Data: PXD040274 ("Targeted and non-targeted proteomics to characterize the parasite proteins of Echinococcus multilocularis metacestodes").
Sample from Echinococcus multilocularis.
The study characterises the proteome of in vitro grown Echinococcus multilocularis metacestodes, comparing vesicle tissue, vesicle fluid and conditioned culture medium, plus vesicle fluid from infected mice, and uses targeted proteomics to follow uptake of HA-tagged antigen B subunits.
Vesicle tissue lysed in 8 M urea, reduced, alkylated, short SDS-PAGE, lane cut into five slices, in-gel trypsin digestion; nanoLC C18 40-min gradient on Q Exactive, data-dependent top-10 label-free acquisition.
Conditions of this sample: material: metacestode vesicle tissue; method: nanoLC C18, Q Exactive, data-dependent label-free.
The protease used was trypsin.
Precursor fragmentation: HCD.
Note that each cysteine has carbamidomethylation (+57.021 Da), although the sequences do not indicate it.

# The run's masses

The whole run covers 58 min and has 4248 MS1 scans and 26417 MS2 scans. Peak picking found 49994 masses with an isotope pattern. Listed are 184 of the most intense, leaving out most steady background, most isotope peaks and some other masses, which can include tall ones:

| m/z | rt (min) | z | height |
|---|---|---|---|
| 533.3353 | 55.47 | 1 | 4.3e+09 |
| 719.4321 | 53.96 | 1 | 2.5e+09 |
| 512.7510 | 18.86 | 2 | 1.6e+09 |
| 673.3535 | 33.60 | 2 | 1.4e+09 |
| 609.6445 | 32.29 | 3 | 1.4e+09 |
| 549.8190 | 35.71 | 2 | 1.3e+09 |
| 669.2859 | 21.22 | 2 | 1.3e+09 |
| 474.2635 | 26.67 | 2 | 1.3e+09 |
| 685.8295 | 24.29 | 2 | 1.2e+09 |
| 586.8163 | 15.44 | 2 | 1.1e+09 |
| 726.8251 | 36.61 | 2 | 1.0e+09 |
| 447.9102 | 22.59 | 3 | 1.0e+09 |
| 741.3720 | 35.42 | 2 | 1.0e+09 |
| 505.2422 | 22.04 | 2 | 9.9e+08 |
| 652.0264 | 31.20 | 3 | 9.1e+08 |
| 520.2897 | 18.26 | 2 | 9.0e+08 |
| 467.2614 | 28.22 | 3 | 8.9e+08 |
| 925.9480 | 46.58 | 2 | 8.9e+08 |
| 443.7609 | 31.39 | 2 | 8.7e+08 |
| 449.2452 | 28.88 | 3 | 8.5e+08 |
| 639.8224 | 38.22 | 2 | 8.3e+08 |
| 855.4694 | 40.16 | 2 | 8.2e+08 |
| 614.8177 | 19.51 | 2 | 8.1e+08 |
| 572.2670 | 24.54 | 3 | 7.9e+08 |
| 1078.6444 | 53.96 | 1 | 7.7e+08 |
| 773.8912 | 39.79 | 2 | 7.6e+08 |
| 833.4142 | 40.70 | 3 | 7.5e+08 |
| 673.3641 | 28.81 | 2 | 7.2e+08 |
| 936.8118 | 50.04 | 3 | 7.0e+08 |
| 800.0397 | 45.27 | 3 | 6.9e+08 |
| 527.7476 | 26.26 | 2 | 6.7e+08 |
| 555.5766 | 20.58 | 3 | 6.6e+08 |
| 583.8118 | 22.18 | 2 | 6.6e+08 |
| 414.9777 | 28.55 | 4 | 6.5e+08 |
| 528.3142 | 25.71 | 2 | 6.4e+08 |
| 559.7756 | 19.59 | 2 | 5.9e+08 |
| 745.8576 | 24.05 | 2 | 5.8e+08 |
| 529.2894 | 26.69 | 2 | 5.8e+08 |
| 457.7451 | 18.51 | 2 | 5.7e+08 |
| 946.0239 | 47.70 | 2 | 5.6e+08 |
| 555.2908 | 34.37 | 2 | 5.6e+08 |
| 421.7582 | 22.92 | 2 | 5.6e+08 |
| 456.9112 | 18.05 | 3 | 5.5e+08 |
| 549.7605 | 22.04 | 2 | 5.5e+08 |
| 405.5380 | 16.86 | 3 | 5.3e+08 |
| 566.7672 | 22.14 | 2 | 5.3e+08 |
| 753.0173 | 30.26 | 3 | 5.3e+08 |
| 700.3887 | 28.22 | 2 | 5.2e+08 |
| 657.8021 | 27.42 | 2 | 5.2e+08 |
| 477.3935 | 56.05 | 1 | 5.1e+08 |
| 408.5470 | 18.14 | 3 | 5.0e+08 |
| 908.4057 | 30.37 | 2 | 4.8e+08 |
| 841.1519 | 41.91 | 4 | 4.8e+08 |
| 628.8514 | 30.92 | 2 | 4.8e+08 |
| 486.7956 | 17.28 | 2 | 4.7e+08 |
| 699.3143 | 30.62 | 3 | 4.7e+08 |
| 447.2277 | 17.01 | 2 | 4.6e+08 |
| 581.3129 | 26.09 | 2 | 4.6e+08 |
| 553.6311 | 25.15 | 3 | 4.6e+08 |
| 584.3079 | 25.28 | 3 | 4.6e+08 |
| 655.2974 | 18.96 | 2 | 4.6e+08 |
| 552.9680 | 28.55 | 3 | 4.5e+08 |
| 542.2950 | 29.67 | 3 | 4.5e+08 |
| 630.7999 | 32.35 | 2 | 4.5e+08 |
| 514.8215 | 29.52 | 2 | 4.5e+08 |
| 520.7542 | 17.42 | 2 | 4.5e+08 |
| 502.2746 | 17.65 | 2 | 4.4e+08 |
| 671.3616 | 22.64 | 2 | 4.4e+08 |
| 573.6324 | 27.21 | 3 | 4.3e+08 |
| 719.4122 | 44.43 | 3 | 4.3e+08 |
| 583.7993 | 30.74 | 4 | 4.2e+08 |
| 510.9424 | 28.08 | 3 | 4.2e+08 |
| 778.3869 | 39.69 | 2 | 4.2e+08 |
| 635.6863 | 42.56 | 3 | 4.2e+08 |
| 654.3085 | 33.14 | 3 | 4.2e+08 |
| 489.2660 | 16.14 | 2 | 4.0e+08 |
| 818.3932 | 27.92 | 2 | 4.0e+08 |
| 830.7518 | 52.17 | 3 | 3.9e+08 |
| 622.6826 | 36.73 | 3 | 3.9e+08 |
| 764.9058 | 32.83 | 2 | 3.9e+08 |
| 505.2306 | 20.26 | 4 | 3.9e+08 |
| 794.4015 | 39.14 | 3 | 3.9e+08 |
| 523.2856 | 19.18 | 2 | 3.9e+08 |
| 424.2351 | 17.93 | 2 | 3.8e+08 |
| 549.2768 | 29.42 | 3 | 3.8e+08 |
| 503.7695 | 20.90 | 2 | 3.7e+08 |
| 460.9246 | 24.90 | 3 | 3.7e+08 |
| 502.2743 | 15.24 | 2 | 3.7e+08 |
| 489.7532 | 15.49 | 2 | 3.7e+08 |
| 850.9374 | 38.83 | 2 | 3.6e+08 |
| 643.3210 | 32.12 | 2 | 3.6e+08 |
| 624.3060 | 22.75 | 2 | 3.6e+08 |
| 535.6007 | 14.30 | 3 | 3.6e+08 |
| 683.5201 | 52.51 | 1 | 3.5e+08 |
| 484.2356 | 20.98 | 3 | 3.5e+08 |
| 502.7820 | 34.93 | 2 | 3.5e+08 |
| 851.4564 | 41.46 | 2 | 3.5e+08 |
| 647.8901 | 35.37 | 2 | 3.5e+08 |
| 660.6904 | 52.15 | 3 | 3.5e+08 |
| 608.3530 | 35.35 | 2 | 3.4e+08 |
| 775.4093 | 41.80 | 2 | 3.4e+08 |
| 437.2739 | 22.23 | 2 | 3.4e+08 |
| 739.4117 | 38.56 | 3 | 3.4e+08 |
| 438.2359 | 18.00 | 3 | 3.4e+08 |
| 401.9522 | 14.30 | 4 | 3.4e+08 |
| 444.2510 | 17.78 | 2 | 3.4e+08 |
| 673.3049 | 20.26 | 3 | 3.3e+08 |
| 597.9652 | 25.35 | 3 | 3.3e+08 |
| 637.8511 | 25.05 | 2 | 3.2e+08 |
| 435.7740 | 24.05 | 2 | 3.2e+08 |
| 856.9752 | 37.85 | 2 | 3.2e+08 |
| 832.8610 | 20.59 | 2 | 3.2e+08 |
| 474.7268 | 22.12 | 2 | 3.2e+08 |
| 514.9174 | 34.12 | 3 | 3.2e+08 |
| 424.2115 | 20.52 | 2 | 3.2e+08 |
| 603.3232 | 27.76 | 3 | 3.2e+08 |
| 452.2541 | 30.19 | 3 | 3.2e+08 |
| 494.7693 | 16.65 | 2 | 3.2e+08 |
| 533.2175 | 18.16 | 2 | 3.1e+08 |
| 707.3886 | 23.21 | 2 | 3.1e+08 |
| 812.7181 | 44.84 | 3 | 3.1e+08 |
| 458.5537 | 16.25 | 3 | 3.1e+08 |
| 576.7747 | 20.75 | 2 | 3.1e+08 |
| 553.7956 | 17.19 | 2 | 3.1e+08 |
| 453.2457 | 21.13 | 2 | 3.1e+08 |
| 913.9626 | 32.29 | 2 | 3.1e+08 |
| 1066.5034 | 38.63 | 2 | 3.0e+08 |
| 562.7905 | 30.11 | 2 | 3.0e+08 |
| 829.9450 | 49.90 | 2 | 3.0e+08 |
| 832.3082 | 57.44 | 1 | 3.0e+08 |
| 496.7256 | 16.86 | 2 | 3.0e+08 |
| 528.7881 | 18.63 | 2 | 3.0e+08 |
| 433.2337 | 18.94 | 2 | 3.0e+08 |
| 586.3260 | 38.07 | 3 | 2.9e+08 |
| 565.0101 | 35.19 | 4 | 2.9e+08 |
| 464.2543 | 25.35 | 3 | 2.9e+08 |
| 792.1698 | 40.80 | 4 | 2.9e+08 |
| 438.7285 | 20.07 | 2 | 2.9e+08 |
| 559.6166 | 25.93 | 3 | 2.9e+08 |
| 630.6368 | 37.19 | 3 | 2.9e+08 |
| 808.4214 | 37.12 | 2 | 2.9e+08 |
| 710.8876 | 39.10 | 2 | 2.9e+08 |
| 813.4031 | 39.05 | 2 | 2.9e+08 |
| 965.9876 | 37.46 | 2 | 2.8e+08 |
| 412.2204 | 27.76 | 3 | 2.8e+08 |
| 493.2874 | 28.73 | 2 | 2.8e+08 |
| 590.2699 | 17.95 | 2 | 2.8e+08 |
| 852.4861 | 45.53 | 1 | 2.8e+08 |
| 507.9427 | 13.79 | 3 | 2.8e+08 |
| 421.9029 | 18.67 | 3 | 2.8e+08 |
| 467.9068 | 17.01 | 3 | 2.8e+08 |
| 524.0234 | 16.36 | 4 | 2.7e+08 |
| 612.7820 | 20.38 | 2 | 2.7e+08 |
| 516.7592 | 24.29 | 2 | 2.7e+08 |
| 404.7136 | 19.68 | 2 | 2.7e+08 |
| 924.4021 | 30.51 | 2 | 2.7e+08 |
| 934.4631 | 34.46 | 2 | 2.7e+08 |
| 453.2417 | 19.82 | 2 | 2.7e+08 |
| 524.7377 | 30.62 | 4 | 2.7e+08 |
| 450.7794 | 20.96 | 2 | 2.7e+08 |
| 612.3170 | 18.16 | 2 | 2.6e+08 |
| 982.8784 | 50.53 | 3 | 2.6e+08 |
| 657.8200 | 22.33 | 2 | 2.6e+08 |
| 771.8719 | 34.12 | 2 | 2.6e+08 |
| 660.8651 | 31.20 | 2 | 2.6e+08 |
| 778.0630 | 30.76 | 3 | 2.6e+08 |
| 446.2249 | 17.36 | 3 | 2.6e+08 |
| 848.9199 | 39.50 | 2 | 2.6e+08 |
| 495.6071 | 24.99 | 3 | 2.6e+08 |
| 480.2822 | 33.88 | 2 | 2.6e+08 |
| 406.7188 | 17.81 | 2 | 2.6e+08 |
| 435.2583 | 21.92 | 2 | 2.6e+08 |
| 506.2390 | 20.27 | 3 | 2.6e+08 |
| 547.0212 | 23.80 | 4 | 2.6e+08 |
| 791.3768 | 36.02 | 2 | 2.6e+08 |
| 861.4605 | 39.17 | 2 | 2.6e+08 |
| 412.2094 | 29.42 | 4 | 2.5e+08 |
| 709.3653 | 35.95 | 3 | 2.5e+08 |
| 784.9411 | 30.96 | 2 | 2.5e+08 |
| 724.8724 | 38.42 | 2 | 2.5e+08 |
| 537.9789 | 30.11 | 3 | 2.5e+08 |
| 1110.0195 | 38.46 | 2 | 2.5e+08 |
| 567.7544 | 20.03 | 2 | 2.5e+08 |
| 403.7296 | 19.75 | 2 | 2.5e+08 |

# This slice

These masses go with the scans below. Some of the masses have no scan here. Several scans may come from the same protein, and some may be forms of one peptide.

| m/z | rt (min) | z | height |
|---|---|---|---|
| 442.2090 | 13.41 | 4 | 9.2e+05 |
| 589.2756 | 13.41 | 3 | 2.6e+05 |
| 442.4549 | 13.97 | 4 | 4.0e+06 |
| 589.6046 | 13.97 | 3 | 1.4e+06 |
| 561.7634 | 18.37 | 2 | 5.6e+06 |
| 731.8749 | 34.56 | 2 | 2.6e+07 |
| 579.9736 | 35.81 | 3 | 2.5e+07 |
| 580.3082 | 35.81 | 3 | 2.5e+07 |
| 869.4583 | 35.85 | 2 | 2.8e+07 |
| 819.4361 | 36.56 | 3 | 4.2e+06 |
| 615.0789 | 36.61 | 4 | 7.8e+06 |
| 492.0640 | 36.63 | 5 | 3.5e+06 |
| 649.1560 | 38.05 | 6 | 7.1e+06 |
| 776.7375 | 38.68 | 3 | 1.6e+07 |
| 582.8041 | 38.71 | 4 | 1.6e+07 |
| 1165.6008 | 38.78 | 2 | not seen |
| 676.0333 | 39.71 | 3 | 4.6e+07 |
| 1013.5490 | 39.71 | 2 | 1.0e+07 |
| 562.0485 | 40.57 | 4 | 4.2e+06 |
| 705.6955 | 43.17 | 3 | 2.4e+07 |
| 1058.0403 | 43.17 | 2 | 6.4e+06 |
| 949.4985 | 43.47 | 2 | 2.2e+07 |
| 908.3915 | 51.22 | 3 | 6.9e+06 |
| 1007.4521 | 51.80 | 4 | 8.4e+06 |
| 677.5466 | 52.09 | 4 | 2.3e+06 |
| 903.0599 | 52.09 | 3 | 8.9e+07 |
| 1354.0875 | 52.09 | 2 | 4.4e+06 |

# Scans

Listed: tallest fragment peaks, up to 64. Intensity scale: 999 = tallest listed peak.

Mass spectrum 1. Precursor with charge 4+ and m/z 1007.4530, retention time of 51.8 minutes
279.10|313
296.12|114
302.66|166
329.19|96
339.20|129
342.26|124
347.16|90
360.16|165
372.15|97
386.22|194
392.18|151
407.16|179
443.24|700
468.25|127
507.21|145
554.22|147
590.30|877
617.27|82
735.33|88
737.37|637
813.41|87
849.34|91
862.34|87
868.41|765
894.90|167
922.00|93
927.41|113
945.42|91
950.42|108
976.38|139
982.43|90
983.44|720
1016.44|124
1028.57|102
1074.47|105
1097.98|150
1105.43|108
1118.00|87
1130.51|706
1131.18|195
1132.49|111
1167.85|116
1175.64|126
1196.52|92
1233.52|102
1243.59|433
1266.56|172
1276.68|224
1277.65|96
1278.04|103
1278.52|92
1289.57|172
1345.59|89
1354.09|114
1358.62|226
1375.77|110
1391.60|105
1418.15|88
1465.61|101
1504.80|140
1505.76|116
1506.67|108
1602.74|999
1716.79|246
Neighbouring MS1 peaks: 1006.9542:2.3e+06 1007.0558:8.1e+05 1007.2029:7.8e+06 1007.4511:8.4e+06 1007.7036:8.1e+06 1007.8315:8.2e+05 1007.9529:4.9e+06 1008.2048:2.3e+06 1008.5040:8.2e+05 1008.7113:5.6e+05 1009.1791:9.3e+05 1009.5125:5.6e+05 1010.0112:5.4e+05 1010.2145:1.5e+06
Peptide matches:
- DIYDQGGEQALKEGGGGDFSFHNPFDIFDMFFGGGPR selected as M+2 (prob. 98%)
Identified fragments:
279.10  int. YD
329.19  y3
360.16  int. PFD
372.15  int. QGGE
386.22  y4
392.18  b3
407.16  int. YDQ
443.24  y5
507.21  b4
590.30  y6
735.33  int. PFDIFD
737.37  y7
868.41  y8
983.44  y9
1118.00  y19^2
1130.51  y10
1243.59  y11
1289.57  y24^2
1345.59  y25-17^2
1354.09  y25^2
1358.62  y12
1391.60  b26^2
1602.74  y14
1716.79  y15

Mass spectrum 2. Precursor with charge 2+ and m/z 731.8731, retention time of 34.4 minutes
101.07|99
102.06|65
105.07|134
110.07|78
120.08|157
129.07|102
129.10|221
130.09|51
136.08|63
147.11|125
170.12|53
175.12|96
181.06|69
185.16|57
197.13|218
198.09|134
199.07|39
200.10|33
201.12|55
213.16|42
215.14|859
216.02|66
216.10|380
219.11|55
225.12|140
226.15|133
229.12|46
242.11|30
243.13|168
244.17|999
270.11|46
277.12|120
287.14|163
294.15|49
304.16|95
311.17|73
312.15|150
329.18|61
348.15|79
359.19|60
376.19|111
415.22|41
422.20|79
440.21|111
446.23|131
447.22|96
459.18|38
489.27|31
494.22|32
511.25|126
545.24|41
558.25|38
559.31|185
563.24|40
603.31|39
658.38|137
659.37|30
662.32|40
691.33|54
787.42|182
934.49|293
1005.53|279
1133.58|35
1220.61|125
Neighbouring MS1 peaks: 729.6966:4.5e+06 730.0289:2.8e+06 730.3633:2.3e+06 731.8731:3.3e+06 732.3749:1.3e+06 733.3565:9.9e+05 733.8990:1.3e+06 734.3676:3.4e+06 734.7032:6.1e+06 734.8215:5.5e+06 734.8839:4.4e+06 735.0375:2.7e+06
Peptide matches:
- EISQAFEVLSDPK (prob. 99%)
Identified fragments:
101.07  immonium Q
102.06  a1
120.08  immonium F
129.10  y1-18
130.09  y1-17
147.11  y1
185.16  int. VL-28
198.09  int. SQ-18
200.10  int. QA
201.12  int. IS
213.16  int. VL
215.14  a2
216.10  int. SQ
219.11  int. AF
225.12  b2-18
226.15  y2-18
229.12  int. EV
243.13  b2
244.17  y2
277.12  int. FE
287.14  int. SQA
311.17  int. ISQ-18
312.15  b3-18
329.18  int. ISQ
348.15  int. AFE
359.19  y3
376.19  int. FEV
415.22  int. VLSD
440.21  b4-18
446.23  y4
447.22  int. AFEV
489.27  int. FEVL
511.25  b5-18
559.31  y5
658.38  y6
787.42  y7
934.49  y8
1005.53  y9
1133.58  y10
1220.61  y11

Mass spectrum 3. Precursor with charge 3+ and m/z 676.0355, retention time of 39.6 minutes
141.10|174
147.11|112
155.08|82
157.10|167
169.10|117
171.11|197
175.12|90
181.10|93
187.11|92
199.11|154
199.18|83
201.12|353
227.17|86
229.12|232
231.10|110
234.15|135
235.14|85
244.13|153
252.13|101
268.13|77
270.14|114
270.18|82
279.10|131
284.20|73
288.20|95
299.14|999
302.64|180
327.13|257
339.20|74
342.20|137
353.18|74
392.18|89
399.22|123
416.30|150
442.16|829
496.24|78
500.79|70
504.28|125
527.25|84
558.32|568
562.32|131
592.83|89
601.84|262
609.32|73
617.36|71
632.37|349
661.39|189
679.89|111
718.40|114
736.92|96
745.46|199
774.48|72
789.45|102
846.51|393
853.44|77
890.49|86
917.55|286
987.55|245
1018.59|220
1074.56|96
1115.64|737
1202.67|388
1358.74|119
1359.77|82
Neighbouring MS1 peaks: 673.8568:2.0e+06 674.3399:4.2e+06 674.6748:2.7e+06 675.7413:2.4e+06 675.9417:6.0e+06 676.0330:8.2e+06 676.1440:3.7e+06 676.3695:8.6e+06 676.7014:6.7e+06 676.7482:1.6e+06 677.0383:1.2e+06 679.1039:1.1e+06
Peptide matches:
- YYDILGVSPTATLSEIRK (prob. 99%)
Identified fragments:
147.11  y1
157.10  int. GV
169.10  int. VS-18
171.11  int. LG
181.10  int. PT-18
187.11  int. VS
199.11  int. PT
199.18  int. IL-28
201.12  int. LS
227.17  int. IL
229.12  int. DI
244.13  int. GVS
252.13  int. PTA-18
270.14  int. PTA
270.18  int. LGV
279.10  int. YD
284.20  int. ILG
299.14  a2
327.13  b2
342.20  int. DIL
392.18  int. YDI
399.22  int. DILG
416.30  y3
442.16  b3
500.79  y9-18^2
558.32  y10^2
592.83  y11-18^2
601.84  y11^2
632.37  y5
679.89  y13^2
745.46  y6
846.51  y7
917.55  y8
1018.59  y9
1115.64  y10
1202.67  y11

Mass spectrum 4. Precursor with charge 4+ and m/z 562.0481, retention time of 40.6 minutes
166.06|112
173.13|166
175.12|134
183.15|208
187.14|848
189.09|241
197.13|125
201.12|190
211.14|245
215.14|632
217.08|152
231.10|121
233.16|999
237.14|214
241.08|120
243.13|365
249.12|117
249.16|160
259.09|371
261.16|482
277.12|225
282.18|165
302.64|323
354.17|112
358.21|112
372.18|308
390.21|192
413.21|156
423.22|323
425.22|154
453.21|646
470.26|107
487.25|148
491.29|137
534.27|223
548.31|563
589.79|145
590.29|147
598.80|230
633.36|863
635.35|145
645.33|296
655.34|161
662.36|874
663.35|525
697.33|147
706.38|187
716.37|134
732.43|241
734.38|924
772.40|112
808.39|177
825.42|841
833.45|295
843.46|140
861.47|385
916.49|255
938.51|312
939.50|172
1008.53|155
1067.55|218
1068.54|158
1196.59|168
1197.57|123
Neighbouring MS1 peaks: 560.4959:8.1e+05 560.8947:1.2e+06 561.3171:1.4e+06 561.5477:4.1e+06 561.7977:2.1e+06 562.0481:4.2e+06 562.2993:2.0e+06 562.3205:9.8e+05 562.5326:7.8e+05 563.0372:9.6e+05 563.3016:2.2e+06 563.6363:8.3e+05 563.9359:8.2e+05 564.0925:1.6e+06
Peptide matches:
- DTVHPLAVTLEELYNGSTRK selected as M+2 (prob. 99%)
Identified fragments:
173.13  int. TV-28
183.15  int. PL-28
187.14  int. TL-28
189.09  a2
197.13  int. TL-18
201.12  int. TV
211.14  int. PL
215.14  int. TL
217.08  b2
231.10  int. EE-28
237.14  int. VH
241.08  int. EE-18
243.13  int. LE
259.09  int. EE
282.18  int. PLA
354.17  int. LEE-18
372.18  int. LEE
413.21  y7^2
425.22  a4
453.21  b4
491.29  y4
548.31  y5
589.79  y10-18^2
590.29  y10-17^2
598.80  y10^2
635.35  a6
645.33  b6-18
655.34  y11^2
662.36  y6
663.35  b6
706.38  a7
716.37  b7-18
734.38  b7
808.39  y7-17
825.42  y7
833.45  b8
916.49  b9-18
938.51  y8
1067.55  y9
1196.59  y10

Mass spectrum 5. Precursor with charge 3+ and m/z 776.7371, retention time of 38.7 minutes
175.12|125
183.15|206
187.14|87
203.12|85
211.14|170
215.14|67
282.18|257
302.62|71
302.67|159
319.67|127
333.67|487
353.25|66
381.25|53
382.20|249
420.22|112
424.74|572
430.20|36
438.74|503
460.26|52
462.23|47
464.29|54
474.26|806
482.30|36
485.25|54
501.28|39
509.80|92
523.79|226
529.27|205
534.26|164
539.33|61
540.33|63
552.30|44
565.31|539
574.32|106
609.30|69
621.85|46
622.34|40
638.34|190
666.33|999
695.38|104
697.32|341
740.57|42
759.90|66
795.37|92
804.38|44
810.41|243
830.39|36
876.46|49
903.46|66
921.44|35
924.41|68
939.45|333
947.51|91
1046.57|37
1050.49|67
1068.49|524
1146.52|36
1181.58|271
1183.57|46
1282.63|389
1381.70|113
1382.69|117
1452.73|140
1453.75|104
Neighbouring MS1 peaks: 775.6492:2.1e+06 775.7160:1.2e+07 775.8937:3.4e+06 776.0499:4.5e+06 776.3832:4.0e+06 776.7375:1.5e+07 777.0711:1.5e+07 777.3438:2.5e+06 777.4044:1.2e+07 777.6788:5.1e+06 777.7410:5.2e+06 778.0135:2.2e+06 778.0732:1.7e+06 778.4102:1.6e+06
Peptide matches:
- GRDTVHPLAVTLEELYNGSTR (prob. 99%)
Identified fragments:
175.12  y1
183.15  int. PL-28
187.14  int. TL-28
211.14  int. PL
215.14  int. TL
282.18  int. PLA
333.67  b6^2
381.25  int. PLAV
382.20  b7^2
420.22  y4
430.20  b4
438.74  b8^2
474.26  b9^2
482.30  int. PLAVT
501.28  a5
523.79  b10^2
529.27  b5
534.26  y5
565.31  b11-18^2
574.32  b11^2
621.85  b12-18^2
622.34  b12-17^2
638.34  a6
666.33  b6
695.38  b13^2
697.32  y6
759.90  b14^2
810.41  y7
876.46  b8
921.44  y8-18
939.45  y8
947.51  b9
1046.57  b10
1050.49  y9-18
1068.49  y9
1181.58  y10
1282.63  y11
1381.70  y12
1382.69  y12 13C
1452.73  y13

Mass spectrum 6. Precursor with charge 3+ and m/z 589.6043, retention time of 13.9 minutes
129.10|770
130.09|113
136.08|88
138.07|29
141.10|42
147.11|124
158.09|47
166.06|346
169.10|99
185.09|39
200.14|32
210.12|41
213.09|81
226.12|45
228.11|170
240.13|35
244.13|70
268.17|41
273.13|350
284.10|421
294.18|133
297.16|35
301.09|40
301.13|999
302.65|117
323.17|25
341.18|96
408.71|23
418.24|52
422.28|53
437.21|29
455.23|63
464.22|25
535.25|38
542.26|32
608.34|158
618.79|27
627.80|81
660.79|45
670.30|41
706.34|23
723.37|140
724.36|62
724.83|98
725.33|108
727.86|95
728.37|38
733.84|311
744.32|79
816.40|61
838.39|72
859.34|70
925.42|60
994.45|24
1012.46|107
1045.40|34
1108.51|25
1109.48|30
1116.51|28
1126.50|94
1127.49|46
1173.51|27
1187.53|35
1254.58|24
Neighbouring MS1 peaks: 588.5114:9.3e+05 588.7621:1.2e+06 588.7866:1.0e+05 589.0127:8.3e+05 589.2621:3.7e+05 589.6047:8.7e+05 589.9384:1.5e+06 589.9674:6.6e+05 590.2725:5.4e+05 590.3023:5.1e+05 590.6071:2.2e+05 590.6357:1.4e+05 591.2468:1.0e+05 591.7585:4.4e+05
Peptide matches:
- YHPDKNSSDN[Deamidated]GEKFK (prob. 99%)
Identified fragments:
129.10  y1-18
130.09  y1-17
136.08  immonium Y
147.11  y1
185.09  int. PD-28
213.09  int. PD
244.13  int. DK
273.13  a2
294.18  y2
301.13  b2
341.18  int. PDK
422.28  y3
455.23  int. PDKN
535.25  y14^3
542.26  int. PDKNS
608.34  y5
618.79  y11-18^2
627.80  y11^2
706.34  y6-17
723.37  y6
724.83  y13-18^2
725.33  y13-17^2
733.84  y13^2
838.39  y7
925.42  y8
994.45  y9-18
1012.46  y9
1108.51  y10-18
1109.48  y10-17
1126.50  y10
1254.58  y11

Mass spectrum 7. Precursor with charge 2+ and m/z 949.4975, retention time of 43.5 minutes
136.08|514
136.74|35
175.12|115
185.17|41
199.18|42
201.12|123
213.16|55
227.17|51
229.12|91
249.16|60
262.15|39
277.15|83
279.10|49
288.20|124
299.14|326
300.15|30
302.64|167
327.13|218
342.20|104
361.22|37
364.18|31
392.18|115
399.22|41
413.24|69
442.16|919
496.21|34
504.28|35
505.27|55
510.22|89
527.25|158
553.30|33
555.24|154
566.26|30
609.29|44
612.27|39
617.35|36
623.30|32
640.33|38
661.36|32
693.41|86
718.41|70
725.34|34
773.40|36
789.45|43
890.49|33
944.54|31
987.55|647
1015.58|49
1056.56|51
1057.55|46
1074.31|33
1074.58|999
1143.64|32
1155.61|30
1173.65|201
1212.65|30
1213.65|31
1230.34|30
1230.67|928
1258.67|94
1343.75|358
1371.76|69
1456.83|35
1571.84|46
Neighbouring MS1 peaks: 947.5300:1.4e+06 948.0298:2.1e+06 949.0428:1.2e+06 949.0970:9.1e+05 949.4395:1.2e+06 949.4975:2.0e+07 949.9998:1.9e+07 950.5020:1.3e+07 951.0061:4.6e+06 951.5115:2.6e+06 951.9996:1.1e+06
Compared with scan 3, the neutral mass is about 128.10 Da lighter. Shared peaks include scan 3's b2 and b3. Moved by the same mass: that scan's y5 to 504.28 (y4 here), y6 to 617.35 (y5 here), y7 to 718.41 (y6 here), y8 to 789.45 (y7 here), y9 to 890.49 (y8 here).
Peptide matches:
- YYDILGVSPTATLSEIR (prob. 99%)
Identified fragments:
136.08  immonium Y
175.12  y1
199.18  int. IL-28
201.12  int. LS
227.17  int. IL
229.12  int. DI
279.10  int. YD
288.20  y2
299.14  a2
327.13  b2
342.20  int. DIL
392.18  int. YDI
399.22  int. DILG
442.16  b3
504.28  y4
505.27  int. YDIL
527.25  a4
555.24  b4
617.35  y5
718.41  y6
725.34  b6
789.45  y7
890.49  y8
987.55  y9
1056.56  y10-18
1057.55  y10-17
1074.58  y10
1173.65  y11
1212.65  y12-18
1213.65  y12-17
1230.67  y12
1343.75  y13
1456.83  y14

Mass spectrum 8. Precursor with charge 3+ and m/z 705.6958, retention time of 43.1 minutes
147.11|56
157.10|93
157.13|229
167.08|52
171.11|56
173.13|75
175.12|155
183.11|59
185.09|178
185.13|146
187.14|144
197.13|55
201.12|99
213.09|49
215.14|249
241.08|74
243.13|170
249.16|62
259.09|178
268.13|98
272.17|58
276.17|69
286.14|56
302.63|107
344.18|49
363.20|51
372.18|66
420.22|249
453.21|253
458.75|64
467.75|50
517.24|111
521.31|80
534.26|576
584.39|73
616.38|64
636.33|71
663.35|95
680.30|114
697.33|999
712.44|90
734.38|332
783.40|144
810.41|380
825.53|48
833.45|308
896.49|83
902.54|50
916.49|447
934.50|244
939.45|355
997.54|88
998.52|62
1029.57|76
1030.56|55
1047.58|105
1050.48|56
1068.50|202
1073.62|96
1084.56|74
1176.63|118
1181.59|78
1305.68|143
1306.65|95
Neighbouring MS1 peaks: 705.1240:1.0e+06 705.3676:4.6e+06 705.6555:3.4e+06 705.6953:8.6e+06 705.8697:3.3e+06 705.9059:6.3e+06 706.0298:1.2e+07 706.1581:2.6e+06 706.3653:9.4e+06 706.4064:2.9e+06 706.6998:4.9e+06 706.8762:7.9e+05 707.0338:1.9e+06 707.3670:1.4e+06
Compared with scan 5, the neutral mass is about 213.12 Da lighter. Recurring here: that scan's y1, y4, y5, y6, y7, y8, y9 and y10. Moved by the same mass, divided by the ion's charge: scan 5's b6 to 453.21 (b4 here), b9 to 734.38 (b7 here), b10 to 833.45 (b8 here), b11^2 to 467.75 (b9^2 here).
Peptide matches:
- DTVHPLAVTLEELYNGSTR (prob. 99%)
Identified fragments:
157.13  int. LA-28
171.11  int. AV
173.13  int. TV-28
175.12  y1
183.11  int. TV-18
185.13  int. LA
187.14  int. TL-28
197.13  int. TL-18
201.12  int. TV
215.14  int. TL
241.08  int. EE-18
243.13  int. LE
259.09  int. EE
276.17  y2
344.18  int. TLE
363.20  y3
372.18  int. LEE
420.22  y4
453.21  b4
458.75  b9-18^2
467.75  b9^2
517.24  y5-17
534.26  y5
680.30  y6-17
697.33  y6
734.38  b7
810.41  y7
833.45  b8
916.49  b9-18
934.50  b9
939.45  y8
1029.57  b10-18
1047.58  b10
1050.48  y9-18
1068.50  y9
1176.63  b11
1181.59  y10
1305.68  b12
Likely also present: IDPSTLFDFQVK (2+, m/z 705.37): y1 147.11, y4 521.31, y5 636.33, y6 783.40, y7 896.49, y8 997.54, y9 1084.56

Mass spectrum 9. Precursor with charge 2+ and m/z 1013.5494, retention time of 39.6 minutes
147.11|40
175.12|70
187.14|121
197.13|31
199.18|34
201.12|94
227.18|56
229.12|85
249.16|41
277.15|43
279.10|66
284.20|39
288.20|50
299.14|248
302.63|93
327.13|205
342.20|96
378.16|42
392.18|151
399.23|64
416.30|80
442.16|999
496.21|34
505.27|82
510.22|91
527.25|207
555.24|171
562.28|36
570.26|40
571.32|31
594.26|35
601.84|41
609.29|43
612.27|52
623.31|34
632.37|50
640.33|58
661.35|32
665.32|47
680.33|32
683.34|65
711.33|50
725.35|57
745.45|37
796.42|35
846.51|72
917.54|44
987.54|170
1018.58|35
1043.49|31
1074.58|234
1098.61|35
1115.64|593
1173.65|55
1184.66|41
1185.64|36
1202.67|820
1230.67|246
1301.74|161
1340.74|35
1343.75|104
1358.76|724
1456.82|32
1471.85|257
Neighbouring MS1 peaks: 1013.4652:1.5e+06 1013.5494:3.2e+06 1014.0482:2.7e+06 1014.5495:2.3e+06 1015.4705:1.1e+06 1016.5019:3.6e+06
The same neutral mass as scan 3, in a different charge state and at about the same time. The peaks in common include that scan's y5, y6, y7, y8, y9, y10, y11 and y11^2.
Peptide matches:
- YYDILGVSPTATLSEIRK (prob. 99%)
Identified fragments:
147.11  y1
199.18  int. IL-28
201.12  int. LS
227.18  int. IL
229.12  int. DI
279.10  int. YD
284.20  int. ILG
299.14  a2
327.13  b2
342.20  int. DIL
392.18  int. YDI
416.30  y3
442.16  b3
505.27  int. YDIL
527.25  a4
555.24  b4
601.84  y11^2
632.37  y5
725.35  b6
745.45  y6
846.51  y7
917.54  y8
1018.58  y9
1098.61  y10-17
1115.64  y10
1184.66  y11-18
1185.64  y11-17
1202.67  y11
1301.74  y12
1358.76  y13
1471.85  y14

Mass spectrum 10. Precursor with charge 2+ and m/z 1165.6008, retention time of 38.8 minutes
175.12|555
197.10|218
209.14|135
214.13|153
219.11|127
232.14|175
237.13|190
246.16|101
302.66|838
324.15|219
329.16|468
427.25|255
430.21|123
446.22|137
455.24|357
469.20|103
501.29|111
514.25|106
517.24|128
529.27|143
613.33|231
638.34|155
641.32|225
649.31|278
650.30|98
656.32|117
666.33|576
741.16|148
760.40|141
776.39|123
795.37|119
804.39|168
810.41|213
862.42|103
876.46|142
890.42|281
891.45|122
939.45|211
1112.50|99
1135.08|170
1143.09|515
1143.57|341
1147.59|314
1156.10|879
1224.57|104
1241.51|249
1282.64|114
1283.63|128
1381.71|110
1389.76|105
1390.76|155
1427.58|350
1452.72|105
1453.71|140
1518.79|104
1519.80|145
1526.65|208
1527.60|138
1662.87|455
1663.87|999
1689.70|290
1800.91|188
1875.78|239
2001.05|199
Peptide matches:
- GRDTVHPLAVTLEELYNGSTR selected as M+2 (prob. 99%)
Identified fragments:
175.12  y1
197.10  b2-17
214.13  b2
329.16  b3
430.21  b4
517.24  y5-17
529.27  b5
638.34  a6
649.31  b6-17
666.33  b6
810.41  y7
876.46  b8
939.45  y8
1282.64  y11
1283.63  y11 13C
1381.71  y12
1389.76  b13
1390.76  b13 13C
1452.72  y13
1453.71  y13 13C
1518.79  b14
1519.80  b14 13C
1662.87  y15
1663.87  y15 13C

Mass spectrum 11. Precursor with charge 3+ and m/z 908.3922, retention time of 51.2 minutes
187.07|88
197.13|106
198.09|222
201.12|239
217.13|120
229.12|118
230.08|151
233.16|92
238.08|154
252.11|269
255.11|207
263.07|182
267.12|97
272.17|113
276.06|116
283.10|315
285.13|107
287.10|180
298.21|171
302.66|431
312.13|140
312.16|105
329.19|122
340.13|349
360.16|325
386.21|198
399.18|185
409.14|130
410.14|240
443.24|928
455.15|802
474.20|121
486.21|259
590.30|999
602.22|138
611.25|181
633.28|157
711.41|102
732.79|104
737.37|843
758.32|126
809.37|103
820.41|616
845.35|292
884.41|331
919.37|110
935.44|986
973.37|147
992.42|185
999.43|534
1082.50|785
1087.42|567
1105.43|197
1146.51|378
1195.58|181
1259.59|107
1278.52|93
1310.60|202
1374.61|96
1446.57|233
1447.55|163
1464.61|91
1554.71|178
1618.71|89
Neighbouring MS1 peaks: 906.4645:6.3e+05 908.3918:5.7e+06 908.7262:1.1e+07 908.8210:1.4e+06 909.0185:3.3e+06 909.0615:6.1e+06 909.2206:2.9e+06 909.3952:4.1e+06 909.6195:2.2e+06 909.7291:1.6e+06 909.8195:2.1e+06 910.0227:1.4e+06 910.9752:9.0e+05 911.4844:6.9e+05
Peptide matches:
- EGGGGDFSFHNPFDIFDM[Oxidation]FFGGGPR (prob. 99%)
Identified fragments:
187.07  b2
201.12  int. DI-28
229.12  int. DI
230.08  int. GGD
252.11  int. HN
263.07  int. DM[Oxidation]
272.17  y2
283.10  b4-18
285.13  int. FH
287.10  int. GGGD
312.16  y3-17
329.19  y3
340.13  b5-18
360.16  int. PFD
386.21  y4
399.18  int. FHN
410.14  int. FDM[Oxidation]
443.24  y5
455.15  b6-18
474.20  int. NPFD
486.21  int. SFHN
590.30  y6
602.22  b7-18
732.79  b14^2
737.37  y7
820.41  y8-64
884.41  y8
935.44  y16^2
973.37  b10-18
999.43  y9
1082.50  y10-64
1087.42  b11-18
1105.43  b11
1146.51  y10
1259.59  y11
1374.61  y12
1446.57  b14-18
1447.55  b14-17
1464.61  b14
1618.71  y14

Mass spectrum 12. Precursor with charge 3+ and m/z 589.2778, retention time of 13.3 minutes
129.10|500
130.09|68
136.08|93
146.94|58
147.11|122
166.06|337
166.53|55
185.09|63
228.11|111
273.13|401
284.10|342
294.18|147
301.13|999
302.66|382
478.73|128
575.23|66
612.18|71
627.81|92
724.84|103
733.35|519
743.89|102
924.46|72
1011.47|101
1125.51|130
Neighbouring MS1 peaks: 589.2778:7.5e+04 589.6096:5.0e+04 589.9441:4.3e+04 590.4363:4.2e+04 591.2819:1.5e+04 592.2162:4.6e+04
Against scan 6, this peptide measures about 0.98 Da lighter. Recurring here: that scan's b2, y1 and y2. Moved by the same mass, divided by the ion's charge: scan 6's y9 to 1011.47, y10 to 1125.51, y13^2 to 733.35.
Peptide matches:
- YHPDKNSSDNGEKFK (prob. 90%)
Identified fragments:
129.10  y1-18
130.09  y1-17
136.08  immonium Y
147.11  y1
273.13  a2
294.18  y2
301.13  b2
724.84  y13-17^2
733.35  y13^2
1011.47  y9
1125.51  y10

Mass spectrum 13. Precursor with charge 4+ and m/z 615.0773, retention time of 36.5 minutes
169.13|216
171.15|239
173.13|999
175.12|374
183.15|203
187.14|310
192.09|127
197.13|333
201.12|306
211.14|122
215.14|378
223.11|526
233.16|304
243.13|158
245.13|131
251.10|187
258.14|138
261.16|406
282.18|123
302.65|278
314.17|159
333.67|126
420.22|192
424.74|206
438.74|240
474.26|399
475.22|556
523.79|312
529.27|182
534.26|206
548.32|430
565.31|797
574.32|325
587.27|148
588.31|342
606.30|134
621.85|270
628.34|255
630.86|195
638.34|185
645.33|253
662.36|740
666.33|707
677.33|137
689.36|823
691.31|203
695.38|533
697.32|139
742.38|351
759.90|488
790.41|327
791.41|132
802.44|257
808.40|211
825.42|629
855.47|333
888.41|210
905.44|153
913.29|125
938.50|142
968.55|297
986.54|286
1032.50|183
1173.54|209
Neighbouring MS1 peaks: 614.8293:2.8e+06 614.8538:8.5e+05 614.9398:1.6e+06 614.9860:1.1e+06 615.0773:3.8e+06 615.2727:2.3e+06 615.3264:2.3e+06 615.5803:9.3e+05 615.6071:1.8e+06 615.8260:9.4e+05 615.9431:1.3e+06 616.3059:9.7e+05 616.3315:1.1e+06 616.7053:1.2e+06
Peptide matches:
- GRDTVHPLAVTLEELYNGSTRK selected as M+1 (prob. 99%)
Identified fragments:
282.18  int. PLA
333.67  b6^2
438.74  b8^2
474.26  b9^2
523.79  b10^2
529.27  b5
548.32  y5
565.31  y15^3
574.32  b11^2
621.85  b12-18^2
630.86  b12^2
638.34  a6
645.33  y6-17
662.36  y6
666.33  b6
695.38  b13^2
759.90  b14^2
808.40  y7-17
825.42  y7
938.50  y8

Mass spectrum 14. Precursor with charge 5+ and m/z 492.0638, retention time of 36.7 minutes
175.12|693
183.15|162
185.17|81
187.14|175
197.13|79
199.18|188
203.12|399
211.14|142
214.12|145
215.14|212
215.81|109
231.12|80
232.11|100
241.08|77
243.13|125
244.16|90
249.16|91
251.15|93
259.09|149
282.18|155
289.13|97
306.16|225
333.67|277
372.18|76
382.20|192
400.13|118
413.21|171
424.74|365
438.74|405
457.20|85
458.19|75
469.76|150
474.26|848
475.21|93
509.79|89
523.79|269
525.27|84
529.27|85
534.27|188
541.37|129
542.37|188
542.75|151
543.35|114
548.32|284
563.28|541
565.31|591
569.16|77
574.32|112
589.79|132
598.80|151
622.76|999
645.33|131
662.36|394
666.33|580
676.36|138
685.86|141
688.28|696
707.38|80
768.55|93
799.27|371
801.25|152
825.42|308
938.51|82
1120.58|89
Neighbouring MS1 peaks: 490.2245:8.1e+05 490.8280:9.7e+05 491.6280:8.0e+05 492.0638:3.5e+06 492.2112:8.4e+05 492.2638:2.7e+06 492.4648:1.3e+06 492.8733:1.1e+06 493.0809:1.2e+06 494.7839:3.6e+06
Relative to scan 5, the neutral mass is about 128.09 Da heavier. The peaks in common include scan 5's b5, b6, b6^2, b7^2, b8^2, b9^2, b10^2 and b11^2. Moved by the same mass: scan 5's y4 to 548.32 (y5 here), y5 to 662.36 (y6 here), y6 to 825.42 (y7 here), y7 to 938.51 (y8 here).
Peptide matches:
- GRDTVHPLAVTLEELYNGSTRK (prob. 99%)
Identified fragments:
282.18  int. PLA
333.67  b6^2
372.18  int. LEE
382.20  b7^2
413.21  y7^2
438.74  b8^2
469.76  y8^2
474.26  b9^2
523.79  b10^2
525.27  y9-18^2
529.27  b5
534.27  y9^2
548.32  y5
565.31  y15^3
574.32  b11^2
589.79  y10-18^2
598.80  y10^2
645.33  y6-17
662.36  y6
666.33  b6
825.42  y7
938.51  y8

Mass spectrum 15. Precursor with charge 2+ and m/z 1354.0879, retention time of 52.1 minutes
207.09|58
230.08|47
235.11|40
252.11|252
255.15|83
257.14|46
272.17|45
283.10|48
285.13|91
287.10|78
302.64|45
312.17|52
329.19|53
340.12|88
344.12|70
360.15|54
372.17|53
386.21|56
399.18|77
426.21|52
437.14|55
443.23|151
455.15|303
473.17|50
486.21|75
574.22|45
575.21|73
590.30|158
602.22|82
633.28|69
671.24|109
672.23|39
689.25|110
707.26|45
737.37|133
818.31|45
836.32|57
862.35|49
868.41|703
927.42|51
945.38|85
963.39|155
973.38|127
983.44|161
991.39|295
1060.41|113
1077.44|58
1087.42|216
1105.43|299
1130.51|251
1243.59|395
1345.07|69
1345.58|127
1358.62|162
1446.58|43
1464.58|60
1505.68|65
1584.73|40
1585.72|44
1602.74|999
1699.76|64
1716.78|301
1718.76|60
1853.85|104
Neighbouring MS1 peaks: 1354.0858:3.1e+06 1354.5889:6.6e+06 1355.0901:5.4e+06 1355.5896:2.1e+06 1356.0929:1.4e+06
Against scan 11, the neutral mass is about 15.99 Da lighter. The peaks in common include scan 11's b11, b14, y2, y3, y4, y5, y6 and y7. Moved by the same mass: that scan's y8 to 868.41, y9 to 983.44, y10 to 1130.51, y11 to 1243.59, y12 to 1358.62.
Peptide matches:
- EGGGGDFSFHNPFDIFDMFFGGGPR (prob. 99%)
Identified fragments:
230.08  int. GGD
235.11  int. FS
252.11  int. HN
255.15  y2-17
257.14  int. FH-28
272.17  y2
283.10  b4-18
285.13  int. FH
287.10  int. GGGD
312.17  y3-17
329.19  y3
340.12  b5-18
360.15  int. PFD
372.17  int. SFH
386.21  y4
399.18  int. FHN
426.21  y5-17
443.23  y5
455.15  b6-18
473.17  b6
486.21  int. SFHN
590.30  y6
602.22  b7-18
689.25  b8-18
707.26  b8
737.37  y7
836.32  b9-18
868.41  y8
927.42  y16^2
963.39  a10
973.38  b10-18
983.44  y9
991.39  b10
1087.42  b11-18
1105.43  b11
1130.51  y10
1243.59  y11
1345.07  parent-18^2
1345.58  parent-17^2
1358.62  y12
1446.58  b14-18
1464.58  b14
1505.68  y13
1584.73  y14-18
1585.72  y14-17
1602.74  y14
1699.76  y15-17
1716.78  y15
1853.85  y16

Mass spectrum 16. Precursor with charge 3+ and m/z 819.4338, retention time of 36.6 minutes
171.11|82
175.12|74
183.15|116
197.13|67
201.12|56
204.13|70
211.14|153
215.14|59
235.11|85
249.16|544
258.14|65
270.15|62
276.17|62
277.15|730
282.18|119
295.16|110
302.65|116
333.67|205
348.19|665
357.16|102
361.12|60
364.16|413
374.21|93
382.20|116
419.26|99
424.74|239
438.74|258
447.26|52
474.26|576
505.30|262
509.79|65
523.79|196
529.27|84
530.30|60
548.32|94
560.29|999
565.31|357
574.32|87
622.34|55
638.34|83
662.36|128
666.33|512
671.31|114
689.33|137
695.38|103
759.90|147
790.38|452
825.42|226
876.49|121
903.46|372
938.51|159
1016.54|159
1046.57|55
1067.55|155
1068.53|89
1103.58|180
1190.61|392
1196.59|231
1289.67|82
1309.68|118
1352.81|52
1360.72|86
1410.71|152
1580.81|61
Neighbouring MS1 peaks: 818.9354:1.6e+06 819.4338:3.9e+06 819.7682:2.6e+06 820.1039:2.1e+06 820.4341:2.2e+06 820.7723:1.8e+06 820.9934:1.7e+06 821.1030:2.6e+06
Same neutral mass as scan 14, in a different charge state and at about the same time. Recurring here: that scan's b8^2, b9^2, b10^2, b11^2, y5, y6, y7 and y8.
Peptide matches:
- GRDTVHPLAVTLEELYNGSTRK (prob. 99%)
Identified fragments:
282.18  int. PLA
333.67  b6^2
382.20  b7^2
438.74  b8^2
474.26  b9^2
523.79  b10^2
529.27  b5
548.32  y5
565.31  b11-18^2
574.32  b11^2
622.34  b12-17^2
638.34  a6
662.36  y6
666.33  b6
695.38  b13^2
759.90  b14^2
825.42  y7
938.51  y8
1046.57  b10
1067.55  y9
1196.59  y10
1309.68  y11
1410.71  y12

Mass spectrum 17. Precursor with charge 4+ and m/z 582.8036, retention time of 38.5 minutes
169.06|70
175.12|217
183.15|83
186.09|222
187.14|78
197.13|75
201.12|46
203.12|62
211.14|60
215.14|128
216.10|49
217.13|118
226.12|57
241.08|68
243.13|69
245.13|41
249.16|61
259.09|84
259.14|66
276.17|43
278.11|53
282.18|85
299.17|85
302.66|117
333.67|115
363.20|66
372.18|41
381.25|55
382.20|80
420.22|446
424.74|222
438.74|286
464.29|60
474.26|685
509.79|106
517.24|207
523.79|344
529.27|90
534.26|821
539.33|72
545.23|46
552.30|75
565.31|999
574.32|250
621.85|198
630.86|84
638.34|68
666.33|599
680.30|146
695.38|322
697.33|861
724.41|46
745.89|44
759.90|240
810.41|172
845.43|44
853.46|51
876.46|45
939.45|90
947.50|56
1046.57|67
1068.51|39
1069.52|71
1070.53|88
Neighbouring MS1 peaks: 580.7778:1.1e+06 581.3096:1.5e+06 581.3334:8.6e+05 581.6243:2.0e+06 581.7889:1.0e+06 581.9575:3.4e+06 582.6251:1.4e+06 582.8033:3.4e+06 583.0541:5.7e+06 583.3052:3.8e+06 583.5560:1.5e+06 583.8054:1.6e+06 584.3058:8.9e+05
The same neutral mass as scan 5, at another charge and at about the same time. Recurring here: that scan's b13^2, b14^2, y1, y4, y5, y6, y7 and y8.
Peptide matches:
- GRDTVHPLAVTLEELYNGSTR (prob. 99%)
Identified fragments:
175.12  y1
183.15  int. PL-28
187.14  int. TL-28
197.13  int. TL-18
201.12  int. TV
211.14  int. PL
215.14  int. TL
241.08  int. EE-18
243.13  int. LE
259.09  int. EE
259.14  y2-17
276.17  y2
278.11  int. YN
282.18  int. PLA
333.67  b6^2
363.20  y3
372.18  int. LEE
381.25  int. PLAV
382.20  b7^2
420.22  y4
438.74  b8^2
474.26  b9^2
517.24  y5-17
523.79  b10^2
529.27  b5
534.26  y5
565.31  b11-18^2
574.32  b11^2
621.85  b12-18^2
630.86  b12^2
638.34  a6
666.33  b6
680.30  y6-17
695.38  b13^2
697.33  y6
759.90  b14^2
810.41  y7
876.46  b8
939.45  y8
947.50  b9
1046.57  b10

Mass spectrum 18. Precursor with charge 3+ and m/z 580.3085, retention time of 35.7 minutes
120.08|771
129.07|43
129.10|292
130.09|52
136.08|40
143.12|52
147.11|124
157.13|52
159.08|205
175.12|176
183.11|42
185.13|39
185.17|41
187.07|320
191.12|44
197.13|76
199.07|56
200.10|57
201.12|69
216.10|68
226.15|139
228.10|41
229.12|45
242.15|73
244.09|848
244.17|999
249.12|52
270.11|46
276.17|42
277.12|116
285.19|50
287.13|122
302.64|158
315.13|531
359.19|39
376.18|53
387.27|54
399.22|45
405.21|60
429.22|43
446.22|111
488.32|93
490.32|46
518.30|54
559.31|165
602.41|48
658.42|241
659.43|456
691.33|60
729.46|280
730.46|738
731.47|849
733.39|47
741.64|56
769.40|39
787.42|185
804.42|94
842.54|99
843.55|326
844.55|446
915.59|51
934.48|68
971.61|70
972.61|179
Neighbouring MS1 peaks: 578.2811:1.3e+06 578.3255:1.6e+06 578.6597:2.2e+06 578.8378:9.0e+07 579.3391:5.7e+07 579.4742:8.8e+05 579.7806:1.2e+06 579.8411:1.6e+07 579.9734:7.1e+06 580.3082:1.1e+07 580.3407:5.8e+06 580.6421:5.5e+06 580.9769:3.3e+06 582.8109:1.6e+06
Peptide matches:
- FKEISQAFEVLSDPK selected as M+1 (prob. 99%)
Identified fragments:
120.08  immonium F
129.10  y1-18
130.09  y1-17
147.11  y1
226.15  y2-18
244.17  y2
276.17  b2
287.13  int. SQA
359.19  y3
376.18  int. FEV
405.21  b3
446.22  y4
518.30  b4
559.31  y5
733.39  b6
769.40  y7-18
787.42  y7
804.42  b7
934.48  y8

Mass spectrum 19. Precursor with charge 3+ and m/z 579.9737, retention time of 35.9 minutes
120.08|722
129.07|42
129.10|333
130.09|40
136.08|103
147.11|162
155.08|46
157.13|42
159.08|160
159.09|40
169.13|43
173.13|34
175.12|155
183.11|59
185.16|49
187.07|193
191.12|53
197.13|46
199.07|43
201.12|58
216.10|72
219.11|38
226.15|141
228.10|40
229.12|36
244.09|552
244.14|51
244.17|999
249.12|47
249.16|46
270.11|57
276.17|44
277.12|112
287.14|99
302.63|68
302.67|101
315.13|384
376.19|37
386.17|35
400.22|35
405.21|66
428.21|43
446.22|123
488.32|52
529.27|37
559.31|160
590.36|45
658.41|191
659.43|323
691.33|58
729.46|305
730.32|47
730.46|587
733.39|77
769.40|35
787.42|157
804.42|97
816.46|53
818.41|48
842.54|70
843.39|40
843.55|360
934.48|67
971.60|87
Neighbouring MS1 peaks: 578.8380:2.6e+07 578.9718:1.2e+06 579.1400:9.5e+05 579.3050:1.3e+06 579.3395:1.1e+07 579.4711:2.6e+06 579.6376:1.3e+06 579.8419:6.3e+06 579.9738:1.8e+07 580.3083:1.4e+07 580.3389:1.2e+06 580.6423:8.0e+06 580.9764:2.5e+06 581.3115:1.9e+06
Against scan 2, the neutral mass is about 275.17 Da heavier. Recurring here: that scan's y1, y2, y4, y5, y7 and y8.
Peptide matches:
- FKEISQAFEVLSDPK (prob. 99%)
Identified fragments:
120.08  immonium F
129.10  y1-18
130.09  y1-17
147.11  y1
226.15  y2-18
244.17  y2
276.17  b2
287.14  int. SQA
376.19  int. FEV
400.22  int. ISQA
405.21  b3
428.21  y4-18
446.22  y4
559.31  y5
733.39  b6
769.40  y7-18
787.42  y7
804.42  b7
934.48  y8

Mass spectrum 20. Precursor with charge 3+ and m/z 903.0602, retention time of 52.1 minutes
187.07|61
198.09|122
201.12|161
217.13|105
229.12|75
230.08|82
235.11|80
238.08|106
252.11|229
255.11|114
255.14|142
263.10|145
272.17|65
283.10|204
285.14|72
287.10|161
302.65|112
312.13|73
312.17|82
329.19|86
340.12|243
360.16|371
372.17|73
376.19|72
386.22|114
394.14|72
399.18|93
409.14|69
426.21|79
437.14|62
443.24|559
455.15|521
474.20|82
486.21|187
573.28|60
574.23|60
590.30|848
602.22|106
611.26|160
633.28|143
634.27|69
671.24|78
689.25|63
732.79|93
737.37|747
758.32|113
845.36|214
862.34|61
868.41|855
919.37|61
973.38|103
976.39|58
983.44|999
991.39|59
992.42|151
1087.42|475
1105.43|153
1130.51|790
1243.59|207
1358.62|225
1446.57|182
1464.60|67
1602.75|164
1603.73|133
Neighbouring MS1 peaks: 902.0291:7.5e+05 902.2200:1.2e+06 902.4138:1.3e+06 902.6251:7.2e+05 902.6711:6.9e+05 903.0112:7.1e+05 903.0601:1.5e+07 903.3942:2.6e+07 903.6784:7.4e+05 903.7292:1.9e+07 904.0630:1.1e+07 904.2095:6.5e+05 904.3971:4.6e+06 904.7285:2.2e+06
Same neutral mass as scan 15, at another charge and at about the same time. Shared peaks include that scan's y6, y7, y8, y9, y10, y11, y12 and y14.
Peptide matches:
- EGGGGDFSFHNPFDIFDMFFGGGPR (prob. 99%)
Identified fragments:
187.07  b2
201.12  int. DI-28
229.12  int. DI
230.08  int. GGD
235.11  int. FS
252.11  int. HN
255.14  y2-17
263.10  int. DF
272.17  y2
283.10  b4-18
285.14  int. FH
287.10  int. GGGD
312.17  y3-17
329.19  y3
340.12  b5-18
360.16  int. PFD
372.17  int. SFH
376.19  int. FDI
386.22  y4
394.14  int. FDM
399.18  int. FHN
426.21  y5-17
443.24  y5
455.15  b6-18
474.20  int. NPFD
486.21  int. SFHN
573.28  y6-17
590.30  y6
602.22  b7-18
689.25  b8-18
732.79  b14^2
737.37  y7
868.41  y8
973.38  b10-18
983.44  y9
991.39  b10
1087.42  b11-18
1105.43  b11
1130.51  y10
1243.59  y11
1358.62  y12
1446.57  b14-18
1602.75  y14

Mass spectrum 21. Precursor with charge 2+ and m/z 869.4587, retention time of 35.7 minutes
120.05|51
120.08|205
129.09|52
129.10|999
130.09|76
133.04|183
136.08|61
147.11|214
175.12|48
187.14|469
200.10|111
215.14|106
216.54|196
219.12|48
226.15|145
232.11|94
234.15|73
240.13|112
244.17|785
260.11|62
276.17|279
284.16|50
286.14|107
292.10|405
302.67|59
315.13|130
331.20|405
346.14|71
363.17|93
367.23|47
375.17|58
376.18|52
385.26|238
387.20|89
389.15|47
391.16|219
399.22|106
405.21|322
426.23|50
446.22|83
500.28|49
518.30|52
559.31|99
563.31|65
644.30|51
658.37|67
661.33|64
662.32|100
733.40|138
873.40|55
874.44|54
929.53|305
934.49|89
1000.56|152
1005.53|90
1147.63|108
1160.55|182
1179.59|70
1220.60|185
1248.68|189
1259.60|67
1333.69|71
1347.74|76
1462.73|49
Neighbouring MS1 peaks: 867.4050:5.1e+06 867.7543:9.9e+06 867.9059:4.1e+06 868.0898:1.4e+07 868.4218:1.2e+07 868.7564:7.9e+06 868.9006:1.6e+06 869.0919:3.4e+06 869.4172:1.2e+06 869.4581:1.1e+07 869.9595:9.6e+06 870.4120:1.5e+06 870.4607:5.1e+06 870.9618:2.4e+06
The same neutral mass as scan 19, at another charge and at about the same time. Shared peaks include that scan's b2, b3, b6, y1, y2, y4, y5 and y8.
Peptide matches:
- FKEISQAFEVLSDPK (prob. 98%)
Identified fragments:
120.08  immonium F
129.10  y1-18
130.09  y1-17
147.11  y1
226.15  y2-18
244.17  y2
276.17  b2
376.18  int. FEV
387.20  b3-18
405.21  b3
446.22  y4
500.28  b4-18
518.30  b4
559.31  y5
658.37  y6
733.40  b6
934.49  y8
1005.53  y9
1179.59  b10
1220.60  y11
1333.69  y12
1462.73  y13
Likely also present: SGM[Oxidation]VVTFAPVGISTEVK (2+, m/z 869.46): b3 292.10, b4 391.16, y9 929.53, y10 1000.56, y11 1147.63, y12 1248.68

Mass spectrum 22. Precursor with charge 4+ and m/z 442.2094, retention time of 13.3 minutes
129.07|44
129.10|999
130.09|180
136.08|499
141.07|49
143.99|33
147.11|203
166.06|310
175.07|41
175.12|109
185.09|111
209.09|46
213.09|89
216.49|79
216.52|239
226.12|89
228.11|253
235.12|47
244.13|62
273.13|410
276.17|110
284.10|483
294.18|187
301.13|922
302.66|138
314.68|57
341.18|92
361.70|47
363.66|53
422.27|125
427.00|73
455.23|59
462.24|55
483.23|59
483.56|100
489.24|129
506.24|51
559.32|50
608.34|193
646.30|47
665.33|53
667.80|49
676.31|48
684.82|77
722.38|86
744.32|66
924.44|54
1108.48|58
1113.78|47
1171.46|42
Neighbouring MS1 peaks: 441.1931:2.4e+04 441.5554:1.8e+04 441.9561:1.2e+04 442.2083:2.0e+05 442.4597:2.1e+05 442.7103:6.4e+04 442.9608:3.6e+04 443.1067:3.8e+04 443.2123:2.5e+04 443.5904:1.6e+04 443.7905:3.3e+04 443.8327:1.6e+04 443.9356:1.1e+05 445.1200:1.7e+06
Same neutral mass as scan 12, at another charge and at about the same time. Recurring here: that scan's b2, y1 and y2.
Peptide matches:
- YHPDKNSSDNGEKFK (prob. 99%)
Identified fragments:
129.10  y1-18
130.09  y1-17
136.08  immonium Y
147.11  y1
175.07  int. SS
185.09  int. PD-28
213.09  int. PD
235.12  int. HP
244.13  int. DK
273.13  a2
276.17  y2-18
294.18  y2
301.13  b2
341.18  int. PDK
361.70  y6^2
422.27  y3
455.23  int. PDKN
489.24  y13^3
506.24  y9^2
608.34  y5
676.31  y12-17^2
684.82  y12^2
722.38  y6
924.44  y8
1108.48  y10-17

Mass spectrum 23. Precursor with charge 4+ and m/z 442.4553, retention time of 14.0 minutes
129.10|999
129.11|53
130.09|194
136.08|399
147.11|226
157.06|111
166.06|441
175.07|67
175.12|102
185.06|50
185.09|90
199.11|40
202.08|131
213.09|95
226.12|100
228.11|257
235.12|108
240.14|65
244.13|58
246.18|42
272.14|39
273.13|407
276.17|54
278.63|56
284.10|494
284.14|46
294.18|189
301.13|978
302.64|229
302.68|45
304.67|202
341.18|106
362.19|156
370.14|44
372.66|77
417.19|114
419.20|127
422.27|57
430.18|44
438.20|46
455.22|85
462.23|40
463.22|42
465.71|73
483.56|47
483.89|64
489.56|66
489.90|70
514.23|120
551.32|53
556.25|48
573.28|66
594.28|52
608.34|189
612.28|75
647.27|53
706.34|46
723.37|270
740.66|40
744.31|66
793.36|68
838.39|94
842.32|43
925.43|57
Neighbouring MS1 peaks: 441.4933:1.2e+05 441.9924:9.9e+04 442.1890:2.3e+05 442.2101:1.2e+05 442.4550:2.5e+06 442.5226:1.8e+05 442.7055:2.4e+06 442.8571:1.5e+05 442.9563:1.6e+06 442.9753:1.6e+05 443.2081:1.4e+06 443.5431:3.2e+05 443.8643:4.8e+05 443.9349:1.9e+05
The same neutral mass as scan 6, at another charge and at about the same time. Shared peaks include that scan's b2, y1, y2, y3, y5, y6, y7 and y8.
Peptide matches:
- YHPDKNSSDN[Deamidated]GEKFK (prob. 99%)
Identified fragments:
129.10  y1-18
130.09  y1-17
136.08  immonium Y
147.11  y1
157.06  int. SS-18
175.07  int. SS
185.09  int. PD-28
202.08  int. NS
213.09  int. PD
235.12  int. HP
244.13  int. DK
273.13  a2
276.17  y2-18
294.18  y2
301.13  b2
304.67  y5^2
341.18  int. PDK
362.19  y6^2
422.27  y3
438.20  parent-17^4
455.22  int. PDKN
462.23  int. GEKF
463.22  y8^2
489.56  y13^3
489.90  y13^3 13C
551.32  y4
608.34  y5
706.34  y6-17
723.37  y6
793.36  y14-18^2
838.39  y7
925.43  y8

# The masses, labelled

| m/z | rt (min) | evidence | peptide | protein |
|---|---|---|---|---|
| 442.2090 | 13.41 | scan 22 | YHPDKNSSDNGEKFK | DnaJ subfamily A (A0A087VYQ3) |
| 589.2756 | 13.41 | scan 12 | YHPDKNSSDNGEKFK | DnaJ subfamily A (A0A087VYQ3) |
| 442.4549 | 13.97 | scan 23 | YHPDKNSSDN[Deamidated]GEKFK | DnaJ subfamily A (A0A087VYQ3) |
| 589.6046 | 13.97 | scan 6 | YHPDKNSSDN[Deamidated]GEKFK | DnaJ subfamily A (A0A087VYQ3) |
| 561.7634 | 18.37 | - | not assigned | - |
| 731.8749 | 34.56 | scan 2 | EISQAFEVLSDPK | DnaJ subfamily A (A0A087VYQ3) |
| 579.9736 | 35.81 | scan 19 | FKEISQAFEVLSDPK | DnaJ subfamily A (A0A087VYQ3) |
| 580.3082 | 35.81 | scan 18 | FKEISQAFEVLSDPK selected as M+1 | DnaJ subfamily A (A0A087VYQ3) |
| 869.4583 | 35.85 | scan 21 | FKEISQAFEVLSDPK | DnaJ subfamily A (A0A087VYQ3) |
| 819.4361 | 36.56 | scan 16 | GRDTVHPLAVTLEELYNGSTRK | DnaJ subfamily A (A0A087VYQ3) |
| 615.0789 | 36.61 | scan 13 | GRDTVHPLAVTLEELYNGSTRK selected as M+1 | DnaJ subfamily A (A0A087VYQ3) |
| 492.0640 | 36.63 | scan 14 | GRDTVHPLAVTLEELYNGSTRK | DnaJ subfamily A (A0A087VYQ3) |
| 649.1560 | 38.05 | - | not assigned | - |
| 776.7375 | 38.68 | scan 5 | GRDTVHPLAVTLEELYNGSTR | DnaJ subfamily A (A0A087VYQ3) |
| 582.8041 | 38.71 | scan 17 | GRDTVHPLAVTLEELYNGSTR | DnaJ subfamily A (A0A087VYQ3) |
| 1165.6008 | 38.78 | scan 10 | GRDTVHPLAVTLEELYNGSTR selected as M+2 | DnaJ subfamily A (A0A087VYQ3) |
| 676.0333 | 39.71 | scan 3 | YYDILGVSPTATLSEIRK | DnaJ subfamily A (A0A087VYQ3) |
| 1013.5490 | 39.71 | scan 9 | YYDILGVSPTATLSEIRK | DnaJ subfamily A (A0A087VYQ3) |
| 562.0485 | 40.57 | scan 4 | DTVHPLAVTLEELYNGSTRK selected as M+2 | DnaJ subfamily A (A0A087VYQ3) |
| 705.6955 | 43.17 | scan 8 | DTVHPLAVTLEELYNGSTR | DnaJ subfamily A (A0A087VYQ3) |
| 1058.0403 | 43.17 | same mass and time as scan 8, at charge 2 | DTVHPLAVTLEELYNGSTR | DnaJ subfamily A (A0A087VYQ3) |
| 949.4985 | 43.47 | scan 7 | YYDILGVSPTATLSEIR | DnaJ subfamily A (A0A087VYQ3) |
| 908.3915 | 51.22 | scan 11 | EGGGGDFSFHNPFDIFDM[Oxidation]FFGGGPR | DnaJ subfamily A (A0A087VYQ3) |
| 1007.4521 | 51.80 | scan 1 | DIYDQGGEQALKEGGGGDFSFHNPFDIFDMFFGGGPR selected as M+2 | DnaJ subfamily A (A0A087VYQ3) |
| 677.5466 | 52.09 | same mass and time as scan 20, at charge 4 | EGGGGDFSFHNPFDIFDMFFGGGPR | DnaJ subfamily A (A0A087VYQ3) |
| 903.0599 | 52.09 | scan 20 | EGGGGDFSFHNPFDIFDMFFGGGPR | DnaJ subfamily A (A0A087VYQ3) |
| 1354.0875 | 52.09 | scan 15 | EGGGGDFSFHNPFDIFDMFFGGGPR | DnaJ subfamily A (A0A087VYQ3) |

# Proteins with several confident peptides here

- Scans 1, 2, 3, 4, 5, 6, 7, 8, 9, 10, 11, 12, 13, 14, 15, 16, 17, 18, 19, 20, 21, 22 and 23: 11 peptides of DnaJ subfamily A (EmuJ_000101800, A0A087VYQ3). These scans cover residues 7-24, 33-60, 63-99 and 106-127 of its 396 residues.